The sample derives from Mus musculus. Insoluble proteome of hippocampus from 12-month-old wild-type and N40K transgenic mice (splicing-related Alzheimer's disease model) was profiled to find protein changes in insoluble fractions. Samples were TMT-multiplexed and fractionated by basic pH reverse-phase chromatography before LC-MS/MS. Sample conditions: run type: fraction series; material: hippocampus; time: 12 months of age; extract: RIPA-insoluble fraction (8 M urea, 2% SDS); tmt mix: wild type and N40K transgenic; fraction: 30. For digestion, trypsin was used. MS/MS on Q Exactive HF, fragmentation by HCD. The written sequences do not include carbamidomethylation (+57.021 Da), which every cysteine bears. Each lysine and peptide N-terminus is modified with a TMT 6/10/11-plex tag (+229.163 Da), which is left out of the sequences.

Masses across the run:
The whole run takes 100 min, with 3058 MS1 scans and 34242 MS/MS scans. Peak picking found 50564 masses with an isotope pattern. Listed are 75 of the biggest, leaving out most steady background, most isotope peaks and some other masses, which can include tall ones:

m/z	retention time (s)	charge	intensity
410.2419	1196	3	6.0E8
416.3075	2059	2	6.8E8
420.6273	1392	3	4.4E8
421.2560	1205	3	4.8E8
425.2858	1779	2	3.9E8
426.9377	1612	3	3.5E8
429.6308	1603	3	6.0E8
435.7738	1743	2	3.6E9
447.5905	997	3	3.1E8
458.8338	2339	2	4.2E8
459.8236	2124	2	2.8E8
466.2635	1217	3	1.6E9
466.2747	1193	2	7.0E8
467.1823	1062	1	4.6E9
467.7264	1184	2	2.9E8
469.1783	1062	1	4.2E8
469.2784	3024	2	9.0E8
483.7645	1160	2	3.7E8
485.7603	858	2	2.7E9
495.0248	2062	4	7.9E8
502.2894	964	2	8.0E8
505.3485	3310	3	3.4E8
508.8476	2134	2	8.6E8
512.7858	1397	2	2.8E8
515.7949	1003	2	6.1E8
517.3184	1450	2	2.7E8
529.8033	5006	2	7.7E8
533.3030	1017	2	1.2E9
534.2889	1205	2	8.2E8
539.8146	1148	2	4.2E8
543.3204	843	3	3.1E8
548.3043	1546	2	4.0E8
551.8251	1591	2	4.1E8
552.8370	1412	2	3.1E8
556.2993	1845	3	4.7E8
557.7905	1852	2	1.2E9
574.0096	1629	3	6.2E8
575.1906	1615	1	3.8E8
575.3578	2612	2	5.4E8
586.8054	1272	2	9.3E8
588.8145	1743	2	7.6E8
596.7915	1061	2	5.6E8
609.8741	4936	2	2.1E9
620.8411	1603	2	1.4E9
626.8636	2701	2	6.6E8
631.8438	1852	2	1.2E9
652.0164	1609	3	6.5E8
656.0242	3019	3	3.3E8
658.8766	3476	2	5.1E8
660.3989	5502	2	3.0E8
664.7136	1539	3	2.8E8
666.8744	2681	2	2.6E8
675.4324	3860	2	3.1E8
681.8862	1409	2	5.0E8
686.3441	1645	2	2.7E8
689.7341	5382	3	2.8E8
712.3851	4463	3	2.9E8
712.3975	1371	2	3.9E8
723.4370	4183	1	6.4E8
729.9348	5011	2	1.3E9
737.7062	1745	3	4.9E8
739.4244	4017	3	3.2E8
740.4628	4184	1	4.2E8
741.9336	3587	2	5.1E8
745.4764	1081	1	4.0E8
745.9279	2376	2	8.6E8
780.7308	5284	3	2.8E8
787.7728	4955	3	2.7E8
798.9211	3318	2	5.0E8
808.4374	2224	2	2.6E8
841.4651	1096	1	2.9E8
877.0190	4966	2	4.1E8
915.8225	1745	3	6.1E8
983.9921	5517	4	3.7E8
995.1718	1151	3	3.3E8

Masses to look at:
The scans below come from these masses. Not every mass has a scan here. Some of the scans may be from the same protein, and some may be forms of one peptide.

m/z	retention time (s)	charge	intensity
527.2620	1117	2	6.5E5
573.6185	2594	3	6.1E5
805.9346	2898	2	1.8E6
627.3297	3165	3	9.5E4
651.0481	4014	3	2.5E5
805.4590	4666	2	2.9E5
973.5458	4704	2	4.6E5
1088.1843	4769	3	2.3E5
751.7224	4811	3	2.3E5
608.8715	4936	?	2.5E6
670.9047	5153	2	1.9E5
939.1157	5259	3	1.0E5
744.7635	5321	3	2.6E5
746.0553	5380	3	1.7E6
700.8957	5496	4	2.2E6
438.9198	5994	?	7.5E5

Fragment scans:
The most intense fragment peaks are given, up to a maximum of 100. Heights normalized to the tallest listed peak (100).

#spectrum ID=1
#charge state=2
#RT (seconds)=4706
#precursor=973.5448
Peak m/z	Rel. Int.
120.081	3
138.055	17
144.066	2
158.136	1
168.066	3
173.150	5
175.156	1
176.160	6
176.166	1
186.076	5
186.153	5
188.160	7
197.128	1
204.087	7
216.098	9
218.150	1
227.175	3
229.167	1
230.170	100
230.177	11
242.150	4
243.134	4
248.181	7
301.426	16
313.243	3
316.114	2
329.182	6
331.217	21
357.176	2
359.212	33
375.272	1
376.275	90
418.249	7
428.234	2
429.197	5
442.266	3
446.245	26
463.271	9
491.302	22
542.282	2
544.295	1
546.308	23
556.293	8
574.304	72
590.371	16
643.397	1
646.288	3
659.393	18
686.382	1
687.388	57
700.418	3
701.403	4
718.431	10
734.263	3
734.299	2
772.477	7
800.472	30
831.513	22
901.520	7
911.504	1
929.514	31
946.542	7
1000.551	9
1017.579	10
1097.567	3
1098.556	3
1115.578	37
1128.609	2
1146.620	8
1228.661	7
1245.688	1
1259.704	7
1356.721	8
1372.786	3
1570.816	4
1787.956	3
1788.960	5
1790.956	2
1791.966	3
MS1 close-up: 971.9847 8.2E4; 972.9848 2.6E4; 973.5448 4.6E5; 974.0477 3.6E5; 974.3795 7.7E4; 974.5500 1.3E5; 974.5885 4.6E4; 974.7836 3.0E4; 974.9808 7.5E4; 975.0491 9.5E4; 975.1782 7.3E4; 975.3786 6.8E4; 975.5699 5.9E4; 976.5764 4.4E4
Ion assignments: y1 376.28; y2 491.30; y3 590.37; y4 718.43; y5 831.51; y6 946.54; y7 1017.58; y8 1146.62; y9 1259.70; y10 1372.79; b1 359.21; b2 446.25; b3 574.30; b4 687.39; b5 800.47; b6 929.51; b7 1000.55; b8 1115.58; b9 1228.66; b10 1356.72; b12 1570.82; y4-H2O 700.42; y4-NH3 701.40; y8-H2O 1128.61; b2-H2O 428.23; b3-H2O 556.29; b6-H2O 911.50; b8-H2O 1097.57; b8-NH3 1098.56; a1 331.22; a2 418.25; a3 546.31; a4 659.39; a5 772.48; a6 901.52; int. SQ 216.10; int. LL 227.18; int. QL 242.15; int. LE 243.13; int. EAD 316.11; int. SQL 329.18; int. DLQ 357.18; int. LEAD 429.20; int. SQLL 442.27; whole tag 230.17
Putative peptide: ESQLLEADLQVDK [very strong]

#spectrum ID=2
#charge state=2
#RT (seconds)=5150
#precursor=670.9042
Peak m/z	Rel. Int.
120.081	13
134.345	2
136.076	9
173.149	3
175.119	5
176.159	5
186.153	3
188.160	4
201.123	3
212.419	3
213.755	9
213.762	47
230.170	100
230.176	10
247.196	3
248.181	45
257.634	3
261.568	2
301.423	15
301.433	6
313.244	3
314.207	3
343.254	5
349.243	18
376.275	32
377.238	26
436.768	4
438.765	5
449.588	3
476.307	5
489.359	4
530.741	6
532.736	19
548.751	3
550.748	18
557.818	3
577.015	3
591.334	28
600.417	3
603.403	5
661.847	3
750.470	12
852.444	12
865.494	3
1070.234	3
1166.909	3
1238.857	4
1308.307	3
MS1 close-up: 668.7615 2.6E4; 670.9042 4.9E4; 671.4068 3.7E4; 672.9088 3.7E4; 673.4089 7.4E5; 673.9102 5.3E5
Ion assignments: y1 376.28; y2 489.36; y3 603.40; y4 750.47; y5 865.49; b1 377.24; b2 476.31; b3 591.33; b5 852.44; a1 349.24; F immonium 120.08; whole tag 230.17
Putative peptide: FVDFNIK [very strong]

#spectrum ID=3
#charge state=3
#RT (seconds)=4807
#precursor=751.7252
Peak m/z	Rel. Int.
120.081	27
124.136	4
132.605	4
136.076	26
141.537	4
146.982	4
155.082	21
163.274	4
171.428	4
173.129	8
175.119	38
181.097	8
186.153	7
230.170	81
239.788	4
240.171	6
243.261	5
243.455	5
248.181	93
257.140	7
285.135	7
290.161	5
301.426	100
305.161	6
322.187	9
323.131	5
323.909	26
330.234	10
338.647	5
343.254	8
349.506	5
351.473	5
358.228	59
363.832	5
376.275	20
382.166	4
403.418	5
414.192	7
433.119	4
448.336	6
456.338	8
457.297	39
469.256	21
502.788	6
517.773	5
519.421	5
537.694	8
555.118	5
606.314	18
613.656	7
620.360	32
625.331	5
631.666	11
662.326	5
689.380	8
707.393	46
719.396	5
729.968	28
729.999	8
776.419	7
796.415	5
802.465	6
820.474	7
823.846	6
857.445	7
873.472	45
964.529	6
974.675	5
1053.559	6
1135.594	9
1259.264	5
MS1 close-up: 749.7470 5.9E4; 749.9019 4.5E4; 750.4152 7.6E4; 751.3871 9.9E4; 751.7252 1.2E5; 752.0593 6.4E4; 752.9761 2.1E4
Ion assignments: y1 175.12; y2 322.19; y3 469.26; y4 606.31; y5 719.40; y6 776.42; y7 873.47; b1 358.23; b2 457.30; b3 620.36; b4 707.39; b5 820.47; b7 964.53; b9 1135.59; y2-NH3 305.16; y9-CH4SO 1053.56; b4-H2O 689.38; b5-H2O 802.47; a1 330.23; int. GP 155.08; int. HF-CO 257.14; int. HF 285.14; F immonium 120.08; Y immonium 136.08; whole tag 230.17
Putative peptide: QVYSLSGNGPM(+15.99)PGLHFFR isolated at M+1 [moderate]; or QVYSLSGNGP(+15.99)MPGLHFFR isolated at M+1 [very weak]

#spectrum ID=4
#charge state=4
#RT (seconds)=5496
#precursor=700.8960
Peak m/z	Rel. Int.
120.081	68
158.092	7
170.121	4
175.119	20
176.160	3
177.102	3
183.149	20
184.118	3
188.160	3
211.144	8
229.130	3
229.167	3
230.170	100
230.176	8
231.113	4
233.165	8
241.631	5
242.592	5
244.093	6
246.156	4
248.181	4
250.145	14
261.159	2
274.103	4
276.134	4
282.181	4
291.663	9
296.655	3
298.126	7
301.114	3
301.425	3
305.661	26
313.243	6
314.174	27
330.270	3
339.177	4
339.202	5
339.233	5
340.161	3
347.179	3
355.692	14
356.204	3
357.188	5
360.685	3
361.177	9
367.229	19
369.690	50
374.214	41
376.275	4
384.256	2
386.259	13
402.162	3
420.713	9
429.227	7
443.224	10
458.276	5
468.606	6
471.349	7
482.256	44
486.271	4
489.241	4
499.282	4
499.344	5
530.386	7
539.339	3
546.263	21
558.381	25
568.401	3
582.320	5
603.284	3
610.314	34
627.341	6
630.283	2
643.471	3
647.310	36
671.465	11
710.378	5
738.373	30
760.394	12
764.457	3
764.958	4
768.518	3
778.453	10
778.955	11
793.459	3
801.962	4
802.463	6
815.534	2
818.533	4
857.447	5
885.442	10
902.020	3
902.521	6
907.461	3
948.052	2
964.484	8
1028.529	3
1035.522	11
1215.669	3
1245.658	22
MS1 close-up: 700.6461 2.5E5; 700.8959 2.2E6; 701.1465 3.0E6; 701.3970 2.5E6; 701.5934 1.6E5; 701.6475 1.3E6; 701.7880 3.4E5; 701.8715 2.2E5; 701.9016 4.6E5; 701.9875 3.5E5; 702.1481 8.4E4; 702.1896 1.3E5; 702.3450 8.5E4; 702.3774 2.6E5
Ion assignments: y1 175.12; y2 246.16; y3 374.21; y4 489.24; y5 546.26; y6 647.31; y7 760.39; y8 907.46; y9 964.48; y10 1035.52; y12 1245.66; y13++ 801.96; y15++ 902.02; b1 367.23; b1++ 184.12; b2 482.26; b2++ 241.63; b3 610.31; b3++ 305.66; b4 738.37; b4++ 369.69; b5 885.44; b5++ 443.22; b9++ 778.45; y1-NH3 158.09; y2-NH3 229.13; y3-H2O 356.20; y3-NH3 357.19; y6-NH3 630.28; b3-H2O++ 296.66; b4-H2O++ 360.69; b4-NH3++ 361.18; a1 339.23; a3 582.32; a4 710.38; a5 857.45; int. PI-CO 183.15; int. PI 211.14; int. FL-CO 233.17; int. DQ 244.09; int. FL 261.16; int. TGD 274.10; int. QF 276.13; int. PIA 282.18; int. GDQ 301.11; int. PIAG 339.20; int. TGDQ 402.16; int. LK 471.35; int. PIAGF 486.27; int. SLK 558.38; int. LKP 568.40; int. LSLK 671.47; F immonium 120.08; whole tag 230.17; b9++ M+1 778.96; y13++ M+1 802.46; y15++ M+1 902.52
Putative peptide: HDQQFLSLKPIAGFITGDQAR [very strong]

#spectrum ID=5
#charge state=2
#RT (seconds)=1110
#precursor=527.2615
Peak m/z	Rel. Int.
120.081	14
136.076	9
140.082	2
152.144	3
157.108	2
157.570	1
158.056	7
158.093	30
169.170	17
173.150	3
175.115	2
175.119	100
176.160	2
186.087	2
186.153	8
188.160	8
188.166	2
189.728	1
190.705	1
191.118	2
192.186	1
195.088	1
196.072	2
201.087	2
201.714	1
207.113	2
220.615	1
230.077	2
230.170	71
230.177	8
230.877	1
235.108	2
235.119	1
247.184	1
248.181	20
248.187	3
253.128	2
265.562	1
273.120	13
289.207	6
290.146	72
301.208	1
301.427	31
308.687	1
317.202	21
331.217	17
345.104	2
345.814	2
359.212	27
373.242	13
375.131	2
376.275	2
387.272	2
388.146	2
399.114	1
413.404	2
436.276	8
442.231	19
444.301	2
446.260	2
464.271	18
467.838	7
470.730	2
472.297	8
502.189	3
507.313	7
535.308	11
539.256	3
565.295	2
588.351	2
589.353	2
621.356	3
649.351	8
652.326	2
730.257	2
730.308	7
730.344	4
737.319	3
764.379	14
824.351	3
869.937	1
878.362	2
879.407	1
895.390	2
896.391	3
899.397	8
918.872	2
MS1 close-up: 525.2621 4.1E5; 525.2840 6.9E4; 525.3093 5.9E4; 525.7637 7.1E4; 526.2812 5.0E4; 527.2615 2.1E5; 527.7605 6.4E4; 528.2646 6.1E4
Ion assignments: y1 175.12; y2 290.15; y6 737.32; b1 317.20; b2 464.27; b3 535.31; b4 649.35; b5 764.38; b6 879.41; y1-H2O 157.11; y1-NH3 158.09; y2-NH3 273.12; y3-NH3 388.15; y4-NH3 502.19; b2-H2O 446.26; a1 289.21; a2 436.28; a3 507.31; a4 621.36; int. AN 186.09; int. ND 230.08; int. NDD 345.10; F immonium 120.08; whole tag 230.17
Putative peptide: SFANDDR [very strong]

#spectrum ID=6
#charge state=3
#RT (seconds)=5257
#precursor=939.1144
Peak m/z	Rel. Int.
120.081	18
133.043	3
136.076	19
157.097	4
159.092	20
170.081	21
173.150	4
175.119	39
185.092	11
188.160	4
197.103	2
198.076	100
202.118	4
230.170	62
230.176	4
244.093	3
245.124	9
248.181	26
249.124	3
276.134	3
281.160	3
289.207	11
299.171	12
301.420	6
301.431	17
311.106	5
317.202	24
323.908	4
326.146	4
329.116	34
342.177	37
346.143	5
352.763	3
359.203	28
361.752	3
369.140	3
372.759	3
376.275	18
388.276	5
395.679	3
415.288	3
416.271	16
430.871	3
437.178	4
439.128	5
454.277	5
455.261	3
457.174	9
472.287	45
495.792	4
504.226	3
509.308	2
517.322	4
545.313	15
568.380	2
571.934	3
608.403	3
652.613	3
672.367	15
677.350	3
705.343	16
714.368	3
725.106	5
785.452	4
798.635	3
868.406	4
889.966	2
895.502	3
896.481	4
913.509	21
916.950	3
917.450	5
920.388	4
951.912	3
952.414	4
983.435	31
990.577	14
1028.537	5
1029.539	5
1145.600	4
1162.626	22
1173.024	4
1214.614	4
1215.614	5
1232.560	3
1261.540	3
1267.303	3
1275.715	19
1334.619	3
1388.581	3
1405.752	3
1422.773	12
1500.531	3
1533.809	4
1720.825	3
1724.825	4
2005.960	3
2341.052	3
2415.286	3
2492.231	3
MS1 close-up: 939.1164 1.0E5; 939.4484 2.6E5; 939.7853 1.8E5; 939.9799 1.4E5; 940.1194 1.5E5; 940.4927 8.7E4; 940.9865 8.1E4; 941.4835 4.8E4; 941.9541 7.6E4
Ion assignments: y1 175.12; y3 359.20; y4 472.29; y6 672.37; y7 785.45; y8 913.51; y9 1028.54; y10 1214.61; y12++ 714.37; y15++ 916.95; b1 317.20; b2 416.27; b3 545.31; b4 705.34; b5 868.41; b6 983.44; b9 1388.58; b13++ 951.91; y2-NH3 245.12; y3-NH3 342.18; y4-H2O 454.28; y4-NH3 455.26; y8-H2O 895.50; y8-NH3 896.48; y11-NH3++ 677.35; a1 289.21; a2 388.28; a3 517.32; int. PS-CO 157.10; int. PS 185.09; int. DQ 244.09; int. CYD 439.13; F immonium 120.08; C(cam) immonium 133.04; Y immonium 136.08; W immonium 159.09; whole tag 230.17; y15++ M+1 917.45; b13++ M+1 952.41; y9 M+1 1029.54; y10 M+1 1215.61
Putative peptide: SVECYDFEEGRWDQIAELPSR [very strong]

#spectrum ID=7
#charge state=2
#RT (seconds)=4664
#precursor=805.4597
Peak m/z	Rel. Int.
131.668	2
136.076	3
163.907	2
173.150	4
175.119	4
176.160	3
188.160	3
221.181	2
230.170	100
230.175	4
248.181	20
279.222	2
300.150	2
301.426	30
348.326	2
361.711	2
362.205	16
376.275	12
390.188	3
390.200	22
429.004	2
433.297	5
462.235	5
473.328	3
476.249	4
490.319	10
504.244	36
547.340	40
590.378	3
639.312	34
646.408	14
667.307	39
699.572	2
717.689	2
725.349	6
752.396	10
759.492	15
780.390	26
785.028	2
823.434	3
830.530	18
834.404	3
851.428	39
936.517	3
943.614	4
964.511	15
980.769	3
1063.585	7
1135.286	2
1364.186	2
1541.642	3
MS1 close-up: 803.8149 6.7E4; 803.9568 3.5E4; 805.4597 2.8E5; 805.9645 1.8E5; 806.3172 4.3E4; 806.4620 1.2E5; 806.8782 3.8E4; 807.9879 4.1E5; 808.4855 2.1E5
Ion assignments: y1 376.28; y2 433.30; y3 490.32; y4 547.34; y5 646.41; y6 759.49; y7 830.53; y8 943.61; b1 390.20; b2 504.24; b3 667.31; b4 780.39; b5 851.43; b6 964.51; b7 1063.59; b5-NH3 834.40; a1 362.21; a2 476.25; a3 639.31; a4 752.40; a5 823.43; a6 936.52; int. NYLA 462.24; Y immonium 136.08; whole tag 230.17
Putative peptide: CNYLALVGGGK [very strong]

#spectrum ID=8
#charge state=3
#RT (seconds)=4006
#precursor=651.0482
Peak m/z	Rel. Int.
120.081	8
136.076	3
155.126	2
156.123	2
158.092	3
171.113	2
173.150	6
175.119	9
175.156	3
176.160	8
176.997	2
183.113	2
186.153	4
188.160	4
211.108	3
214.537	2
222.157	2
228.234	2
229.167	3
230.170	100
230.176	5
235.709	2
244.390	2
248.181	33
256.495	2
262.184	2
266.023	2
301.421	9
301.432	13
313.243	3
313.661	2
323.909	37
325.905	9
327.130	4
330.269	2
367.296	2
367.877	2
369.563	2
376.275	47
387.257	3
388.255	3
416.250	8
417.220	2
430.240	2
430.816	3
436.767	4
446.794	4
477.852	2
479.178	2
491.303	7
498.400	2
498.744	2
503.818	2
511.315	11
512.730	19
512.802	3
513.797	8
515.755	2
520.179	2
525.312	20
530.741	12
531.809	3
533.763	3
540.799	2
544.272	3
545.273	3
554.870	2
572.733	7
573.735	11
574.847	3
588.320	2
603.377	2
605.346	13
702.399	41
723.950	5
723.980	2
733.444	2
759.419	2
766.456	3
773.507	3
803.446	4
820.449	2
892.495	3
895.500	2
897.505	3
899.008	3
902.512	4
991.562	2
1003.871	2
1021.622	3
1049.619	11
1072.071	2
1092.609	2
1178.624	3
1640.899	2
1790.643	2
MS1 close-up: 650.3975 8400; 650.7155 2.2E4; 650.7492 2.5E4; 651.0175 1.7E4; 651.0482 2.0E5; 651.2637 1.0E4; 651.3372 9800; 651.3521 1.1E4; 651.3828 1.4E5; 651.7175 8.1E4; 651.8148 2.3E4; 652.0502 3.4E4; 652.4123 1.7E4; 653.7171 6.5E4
Ion assignments: y1 376.28; y2 491.30; y3 605.35; y4 702.40; y5 803.45; y6 902.51; y8 1178.62; b1 416.25; b2 773.51; b2++ 387.26; b4 1049.62; b4++ 525.31; b5++ 574.85; y3-NH3 588.32; a1 388.26; a4 1021.62; int. PND 327.13; int. KFEV 733.44; F immonium 120.08; whole tag 230.17
Putative peptide: WKFEVTPNDK [very strong]

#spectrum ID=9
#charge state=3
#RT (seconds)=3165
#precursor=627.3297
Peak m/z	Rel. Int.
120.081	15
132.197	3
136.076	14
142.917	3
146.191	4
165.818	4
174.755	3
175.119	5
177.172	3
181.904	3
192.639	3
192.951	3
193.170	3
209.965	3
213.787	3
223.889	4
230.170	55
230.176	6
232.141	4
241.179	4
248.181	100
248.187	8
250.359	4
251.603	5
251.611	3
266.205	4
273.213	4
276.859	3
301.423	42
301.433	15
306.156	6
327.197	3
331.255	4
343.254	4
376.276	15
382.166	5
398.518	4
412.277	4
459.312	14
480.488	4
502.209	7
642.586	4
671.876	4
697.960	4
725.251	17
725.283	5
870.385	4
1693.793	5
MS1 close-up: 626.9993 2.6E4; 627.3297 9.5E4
Ion assignments: none made
Putative peptide: unassigned

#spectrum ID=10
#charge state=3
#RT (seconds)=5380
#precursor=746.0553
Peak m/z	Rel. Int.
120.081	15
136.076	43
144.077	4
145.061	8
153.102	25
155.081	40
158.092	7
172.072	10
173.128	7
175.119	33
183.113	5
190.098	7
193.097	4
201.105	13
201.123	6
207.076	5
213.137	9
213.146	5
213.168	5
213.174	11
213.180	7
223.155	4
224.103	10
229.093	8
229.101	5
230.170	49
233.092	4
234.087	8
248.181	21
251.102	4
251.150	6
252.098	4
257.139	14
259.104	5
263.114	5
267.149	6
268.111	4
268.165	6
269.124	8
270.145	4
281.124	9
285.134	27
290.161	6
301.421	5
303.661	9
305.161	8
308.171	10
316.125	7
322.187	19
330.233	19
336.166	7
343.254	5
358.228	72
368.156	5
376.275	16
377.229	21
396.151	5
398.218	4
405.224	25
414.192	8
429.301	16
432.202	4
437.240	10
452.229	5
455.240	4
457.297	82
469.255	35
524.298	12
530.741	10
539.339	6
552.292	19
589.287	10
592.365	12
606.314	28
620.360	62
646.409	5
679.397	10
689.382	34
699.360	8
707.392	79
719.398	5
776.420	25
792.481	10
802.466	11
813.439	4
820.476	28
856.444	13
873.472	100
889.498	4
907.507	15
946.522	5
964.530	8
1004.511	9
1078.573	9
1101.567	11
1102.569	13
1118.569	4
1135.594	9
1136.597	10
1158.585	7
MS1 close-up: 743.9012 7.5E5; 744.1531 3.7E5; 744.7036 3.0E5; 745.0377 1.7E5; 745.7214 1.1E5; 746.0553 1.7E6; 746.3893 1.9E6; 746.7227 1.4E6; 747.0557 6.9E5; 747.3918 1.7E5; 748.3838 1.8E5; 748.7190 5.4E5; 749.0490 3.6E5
Ion assignments: y1 175.12; y2 322.19; y3 469.26; y4 606.31; y4++ 303.66; y5 719.40; y6 776.42; y7 873.47; y7++ 437.24; y8 1004.51; y9 1101.57; y10 1158.59; b1 358.23; b2 457.30; b3 620.36; b4 707.39; b5 820.48; b6 907.51; b7 964.53; b8 1078.57; b9 1135.59; y1-NH3 158.09; y2-NH3 305.16; y3-NH3 452.23; y4-NH3 589.29; y7-NH3 856.44; b4-H2O 689.38; b5-H2O 802.47; b6-H2O 889.50; b7-H2O 946.52; b9-NH3 1118.57; a1 330.23; a2 429.30; a3 592.37; a4 679.40; a5 792.48; int. GN-CO 144.08; int. SG 145.06; int. GP 155.08; int. GN 172.07; int. SL-CO 173.13; int. SL-H2O 183.11; int. PM-CO 201.11; int. SL 201.12; int. LH-CO 223.16; int. GNG 229.09; int. PM 229.10; int. YS-H2O 233.09; int. YS 251.10; int. LH 251.15; int. HF-CO 257.14; int. SGN 259.10; int. PGL 268.17; int. NGP 269.12; int. HF 285.13; int. GLH 308.17; int. SGNG 316.13; int. LHF 398.22; int. PGLH 405.22; int. HFF 432.20; int. GLHF 455.24; int. PGLHF 552.29; int. PGLHFF 699.36; F immonium 120.08; Y immonium 136.08; whole tag 230.17; y9 M+1 1102.57; b9 M+1 1136.60
Putative peptide: QVYSLSGNGPMPGLHFFR [very strong]

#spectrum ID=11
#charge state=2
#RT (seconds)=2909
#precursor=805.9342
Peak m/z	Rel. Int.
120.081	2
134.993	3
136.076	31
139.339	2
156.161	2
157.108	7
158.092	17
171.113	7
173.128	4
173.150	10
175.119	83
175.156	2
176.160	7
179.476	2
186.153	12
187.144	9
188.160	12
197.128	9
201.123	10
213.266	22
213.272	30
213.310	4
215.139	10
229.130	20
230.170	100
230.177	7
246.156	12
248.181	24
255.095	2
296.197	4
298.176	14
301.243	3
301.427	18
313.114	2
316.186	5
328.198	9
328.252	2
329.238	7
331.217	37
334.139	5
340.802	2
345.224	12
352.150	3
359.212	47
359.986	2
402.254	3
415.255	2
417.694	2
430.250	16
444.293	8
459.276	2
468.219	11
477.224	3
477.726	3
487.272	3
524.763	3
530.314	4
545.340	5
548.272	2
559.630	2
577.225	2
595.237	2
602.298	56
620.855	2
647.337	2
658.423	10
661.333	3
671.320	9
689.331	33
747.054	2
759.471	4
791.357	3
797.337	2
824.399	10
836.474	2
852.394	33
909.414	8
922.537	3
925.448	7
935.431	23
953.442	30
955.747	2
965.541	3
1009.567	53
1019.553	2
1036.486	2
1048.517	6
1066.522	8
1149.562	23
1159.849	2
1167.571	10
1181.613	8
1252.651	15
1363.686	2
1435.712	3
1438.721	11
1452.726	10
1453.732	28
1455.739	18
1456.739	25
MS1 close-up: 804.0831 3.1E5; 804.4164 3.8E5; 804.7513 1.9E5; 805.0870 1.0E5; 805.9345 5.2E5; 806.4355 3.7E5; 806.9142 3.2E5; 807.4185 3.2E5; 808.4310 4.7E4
Ion assignments: y1 175.12; y2 246.16; y3 345.22; y4 444.29; y5 545.34; y6 658.42; y7 759.47; y8 922.54; y9 1009.57; y11 1181.61; y12 1252.65; b1 359.21; b2 430.25; b3 487.27; b4 602.30; b5 689.33; b6 852.39; b7 953.44; b8 1066.52; b9 1167.57; y1-H2O 157.11; y1-NH3 158.09; y2-NH3 229.13; y3-NH3 328.20; b5-H2O 671.32; b7-H2O 935.43; b8-H2O 1048.52; b9-H2O 1149.56; a1 331.22; a2 402.25; a3 459.28; a5 661.33; a6 824.40; a7 925.45; int. VA 171.11; int. TV-CO 173.13; int. TL-CO 187.14; int. TL-H2O 197.13; int. TV 201.12; int. TL 215.14; int. TLT-H2O 298.18; int. TLT 316.19; int. SYT-H2O 334.14; int. SYT 352.15; int. TLTV 415.26; Y immonium 136.08; whole tag 230.17
Putative peptide: EAGDSYTLTVVAR [very strong]

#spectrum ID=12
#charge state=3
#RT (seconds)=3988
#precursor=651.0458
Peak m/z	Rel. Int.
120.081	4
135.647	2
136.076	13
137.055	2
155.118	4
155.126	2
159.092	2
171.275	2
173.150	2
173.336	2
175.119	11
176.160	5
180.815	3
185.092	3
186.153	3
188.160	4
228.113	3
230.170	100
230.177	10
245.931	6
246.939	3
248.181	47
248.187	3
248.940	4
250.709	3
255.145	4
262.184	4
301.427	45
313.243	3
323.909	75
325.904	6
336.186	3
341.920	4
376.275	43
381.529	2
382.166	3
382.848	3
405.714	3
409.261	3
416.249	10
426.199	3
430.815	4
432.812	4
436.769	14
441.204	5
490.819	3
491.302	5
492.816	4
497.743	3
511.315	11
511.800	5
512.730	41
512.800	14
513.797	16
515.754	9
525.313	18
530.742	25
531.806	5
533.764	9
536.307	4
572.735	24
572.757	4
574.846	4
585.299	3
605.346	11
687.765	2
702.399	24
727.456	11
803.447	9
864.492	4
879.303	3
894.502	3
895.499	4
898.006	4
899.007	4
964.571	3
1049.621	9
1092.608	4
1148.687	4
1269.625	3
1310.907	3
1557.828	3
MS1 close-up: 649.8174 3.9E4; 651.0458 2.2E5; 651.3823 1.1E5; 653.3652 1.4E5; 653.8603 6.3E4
The same precursor as scan 8 and at about the same time. The peaks in common include that scan's b4, b4++, b5++, y1, y2, y3, y4 and y5.
Ion assignments: y1 376.28; y2 491.30; y3 605.35; y4 702.40; y5 803.45; b1 416.25; b4 1049.62; b4++ 525.31; b5 1148.69; b5++ 574.85; F immonium 120.08; W immonium 159.09; whole tag 230.17
Putative peptide: WKFEVTPNDK [very strong]

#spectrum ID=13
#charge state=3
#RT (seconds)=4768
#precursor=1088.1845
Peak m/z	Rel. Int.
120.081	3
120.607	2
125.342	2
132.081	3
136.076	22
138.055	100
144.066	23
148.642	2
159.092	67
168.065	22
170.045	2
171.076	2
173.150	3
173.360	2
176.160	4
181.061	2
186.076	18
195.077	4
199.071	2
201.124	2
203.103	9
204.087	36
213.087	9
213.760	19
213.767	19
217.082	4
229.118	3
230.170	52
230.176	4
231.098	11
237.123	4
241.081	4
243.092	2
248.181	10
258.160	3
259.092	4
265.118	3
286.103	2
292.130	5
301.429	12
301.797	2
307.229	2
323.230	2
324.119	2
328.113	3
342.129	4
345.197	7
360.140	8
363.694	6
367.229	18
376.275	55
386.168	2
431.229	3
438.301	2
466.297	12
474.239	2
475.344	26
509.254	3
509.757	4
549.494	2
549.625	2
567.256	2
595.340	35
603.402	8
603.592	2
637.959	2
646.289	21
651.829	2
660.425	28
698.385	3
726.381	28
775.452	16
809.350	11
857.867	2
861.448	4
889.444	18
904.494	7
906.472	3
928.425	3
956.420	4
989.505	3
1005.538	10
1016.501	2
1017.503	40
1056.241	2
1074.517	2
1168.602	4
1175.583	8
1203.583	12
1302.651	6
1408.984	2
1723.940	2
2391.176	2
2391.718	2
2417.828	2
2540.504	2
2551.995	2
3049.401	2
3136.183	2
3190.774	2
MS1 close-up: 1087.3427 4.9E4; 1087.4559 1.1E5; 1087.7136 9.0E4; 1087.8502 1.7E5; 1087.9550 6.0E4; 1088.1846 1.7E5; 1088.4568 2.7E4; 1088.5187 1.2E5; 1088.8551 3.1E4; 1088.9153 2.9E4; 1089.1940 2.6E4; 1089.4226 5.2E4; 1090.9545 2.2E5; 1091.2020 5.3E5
Ion assignments: y1 376.28; y2 475.34; y3 603.40; y4 660.43; y5 775.45; y6 904.49; y7 1005.54; y8 1168.60; b1 367.23; b2 466.30; b3 595.34; b4 726.38; b4++ 363.69; b5 889.44; b6 1017.50; b6++ 509.25; b7 1203.58; b8 1302.65; b8++ 651.83; a2 438.30; a4 698.39; a5 861.45; a6 989.51; a7 1175.58; int. ES-H2O 199.07; int. VE-CO 201.12; int. ET-CO 203.10; int. ET-H2O 213.09; int. ES 217.08; int. VE 229.12; int. ET 231.10; int. YT-CO 237.12; int. EE-H2O 241.08; int. EE 259.09; int. YT 265.12; int. YQ 292.13; int. ETE-H2O 342.13; int. ETE 360.14; Y immonium 136.08; W immonium 159.09; whole tag 230.17; b6++ M+1 509.76
Putative peptide: HVEMYQWVETEESSEYTEDGQVK isolated at M+1 [very strong]

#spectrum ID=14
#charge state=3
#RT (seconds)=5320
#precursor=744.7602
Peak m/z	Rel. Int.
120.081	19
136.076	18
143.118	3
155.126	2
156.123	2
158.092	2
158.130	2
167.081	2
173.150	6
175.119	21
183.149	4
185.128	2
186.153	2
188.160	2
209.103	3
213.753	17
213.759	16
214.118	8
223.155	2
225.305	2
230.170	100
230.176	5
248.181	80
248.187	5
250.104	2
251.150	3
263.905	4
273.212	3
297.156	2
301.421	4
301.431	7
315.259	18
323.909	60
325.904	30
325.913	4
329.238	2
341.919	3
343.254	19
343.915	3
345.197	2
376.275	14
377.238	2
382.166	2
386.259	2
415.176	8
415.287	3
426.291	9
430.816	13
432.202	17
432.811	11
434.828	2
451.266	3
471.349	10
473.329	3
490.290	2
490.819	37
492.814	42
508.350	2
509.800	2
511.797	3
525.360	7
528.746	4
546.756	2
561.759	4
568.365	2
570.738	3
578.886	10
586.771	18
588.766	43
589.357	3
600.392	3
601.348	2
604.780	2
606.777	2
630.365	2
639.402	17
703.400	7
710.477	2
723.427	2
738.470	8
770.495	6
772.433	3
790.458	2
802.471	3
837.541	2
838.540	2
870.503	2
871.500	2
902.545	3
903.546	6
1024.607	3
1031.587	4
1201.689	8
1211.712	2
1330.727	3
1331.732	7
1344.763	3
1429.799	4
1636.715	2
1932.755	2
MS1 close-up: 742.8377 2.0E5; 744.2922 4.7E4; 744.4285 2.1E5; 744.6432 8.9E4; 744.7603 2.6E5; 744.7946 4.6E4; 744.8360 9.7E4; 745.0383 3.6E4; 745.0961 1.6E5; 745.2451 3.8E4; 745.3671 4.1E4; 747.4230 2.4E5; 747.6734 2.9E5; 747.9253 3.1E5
Ion assignments: y1 175.12; y3 432.20; y5 902.55; y6 1031.59; y8 1201.69; y8++ 601.35; y9 1330.73; y10 1429.80; y13++ 871.50; b1 343.25; b2 490.29; b3 589.36; b4 703.40; b5 802.47; y1-NH3 158.09; y3-NH3 415.18; y4-NH3 772.43; b2-CH4SO 426.29; b3-CH4SO 525.36; b4-CH4SO 639.40; b5-CH4SO 738.47; b6-CH4SO 837.54; a1 315.26; whole tag 230.17; b6-CH4SO M+1 838.54; y5 M+1 903.55; y9 M+1 1331.73
Putative peptide: LM(+15.99)VNVVEGIELKPCR isolated at M+1 [strong]

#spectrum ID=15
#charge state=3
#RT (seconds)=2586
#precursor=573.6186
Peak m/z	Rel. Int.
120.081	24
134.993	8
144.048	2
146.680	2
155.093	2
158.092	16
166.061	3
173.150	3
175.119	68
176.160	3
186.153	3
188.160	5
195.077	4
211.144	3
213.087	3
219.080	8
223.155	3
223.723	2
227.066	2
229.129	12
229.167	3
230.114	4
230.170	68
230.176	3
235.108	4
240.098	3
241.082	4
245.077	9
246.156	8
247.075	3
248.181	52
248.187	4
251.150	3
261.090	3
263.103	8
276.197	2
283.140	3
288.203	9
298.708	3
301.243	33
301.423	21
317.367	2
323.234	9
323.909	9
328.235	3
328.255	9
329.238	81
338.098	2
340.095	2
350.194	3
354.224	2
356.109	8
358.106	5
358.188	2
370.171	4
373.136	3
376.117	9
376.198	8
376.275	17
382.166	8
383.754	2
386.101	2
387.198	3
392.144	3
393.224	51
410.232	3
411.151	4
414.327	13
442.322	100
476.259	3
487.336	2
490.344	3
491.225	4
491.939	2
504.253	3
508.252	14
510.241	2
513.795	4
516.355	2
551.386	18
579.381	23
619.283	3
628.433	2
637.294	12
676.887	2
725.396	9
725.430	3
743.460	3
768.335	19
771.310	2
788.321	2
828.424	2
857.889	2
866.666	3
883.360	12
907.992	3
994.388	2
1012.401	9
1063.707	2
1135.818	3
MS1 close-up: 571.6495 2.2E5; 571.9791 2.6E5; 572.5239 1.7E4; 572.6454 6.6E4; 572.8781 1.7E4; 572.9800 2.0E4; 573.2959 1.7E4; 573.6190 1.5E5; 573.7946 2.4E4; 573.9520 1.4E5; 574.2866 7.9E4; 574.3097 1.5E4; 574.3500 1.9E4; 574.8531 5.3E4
Ion assignments: y1 175.12; y2 246.16; y3 393.22; y4 508.25; y5 637.29; y6 768.34; y7 883.36; y8 1012.40; b1 329.24; b2 442.32; b3 579.38; b4++ 354.22; b6++ 476.26; y1-NH3 158.09; y2-NH3 229.13; y3-NH3 376.20; y4-NH3 491.23; y5-H2O 619.28; y8-H2O 994.39; b5-NH3++ 410.23; a1 301.24; a2 414.33; a3 551.39; int. DM-CO 219.08; int. LH-CO 223.16; int. ED-H2O 227.07; int. DF-CO 235.11; int. ED 245.08; int. DM 247.08; int. LH 251.15; int. ME 261.09; int. DF 263.10; int. EDM-H2O 358.11; int. QED 373.14; int. EDM 376.12; int. EDF 392.14; F immonium 120.08; whole tag 230.17
Putative peptide: VLHQEDMEDFAR [very strong]

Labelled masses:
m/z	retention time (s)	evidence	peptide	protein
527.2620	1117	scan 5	SFANDDR	Strbp
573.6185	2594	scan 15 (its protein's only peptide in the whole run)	VLHQEDMEDFAR	Cfap53 (rests on one peptide)
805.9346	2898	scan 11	EAGDSYTLTVVAR	Pcdh10
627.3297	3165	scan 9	no label	-
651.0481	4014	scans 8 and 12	WKFEVTPNDK	Dgkb
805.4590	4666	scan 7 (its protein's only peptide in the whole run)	CNYLALVGGGK	Wdr45b (rests on one peptide)
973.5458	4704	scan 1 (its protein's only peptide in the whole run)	ESQLLEADLQVDK	Ophn1 (rests on one peptide)
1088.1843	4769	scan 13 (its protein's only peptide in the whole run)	HVEMYQWVETEESSEYTEDGQVK isolated at M+1	Tmem43 (rests on one peptide)
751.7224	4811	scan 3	QVYSLSGNGPM(+15.99)PGLHFFR isolated at M+1 (site uncertain)	Dgkb
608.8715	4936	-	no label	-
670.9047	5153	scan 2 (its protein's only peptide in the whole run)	FVDFNIK	Hs6st3 (rests on one peptide)
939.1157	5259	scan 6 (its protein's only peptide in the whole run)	SVECYDFEEGRWDQIAELPSR	Klhl3 (rests on one peptide)
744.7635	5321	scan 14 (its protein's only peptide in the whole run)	LM(+15.99)VNVVEGIELKPCR isolated at M+1	Itsn1 (rests on one peptide)
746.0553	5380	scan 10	QVYSLSGNGPMPGLHFFR	Dgkb
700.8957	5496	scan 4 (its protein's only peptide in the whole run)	HDQQFLSLKPIAGFITGDQAR	Itsn1 (rests on one peptide)
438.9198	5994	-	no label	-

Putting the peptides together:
- Scans 3, 8, 10 and 12: 2 peptides of Diacylglycerol kinase beta (Dgkb, Q6NS52). These scans cover residues 465-482 and 560-569 of its 802 residues.
- Scans 4 and 14: 2 peptides of Intersectin-1 (Itsn1, Q9Z0R4). These scans cover residues 25-45 and 1591-1605 of its 1714 residues.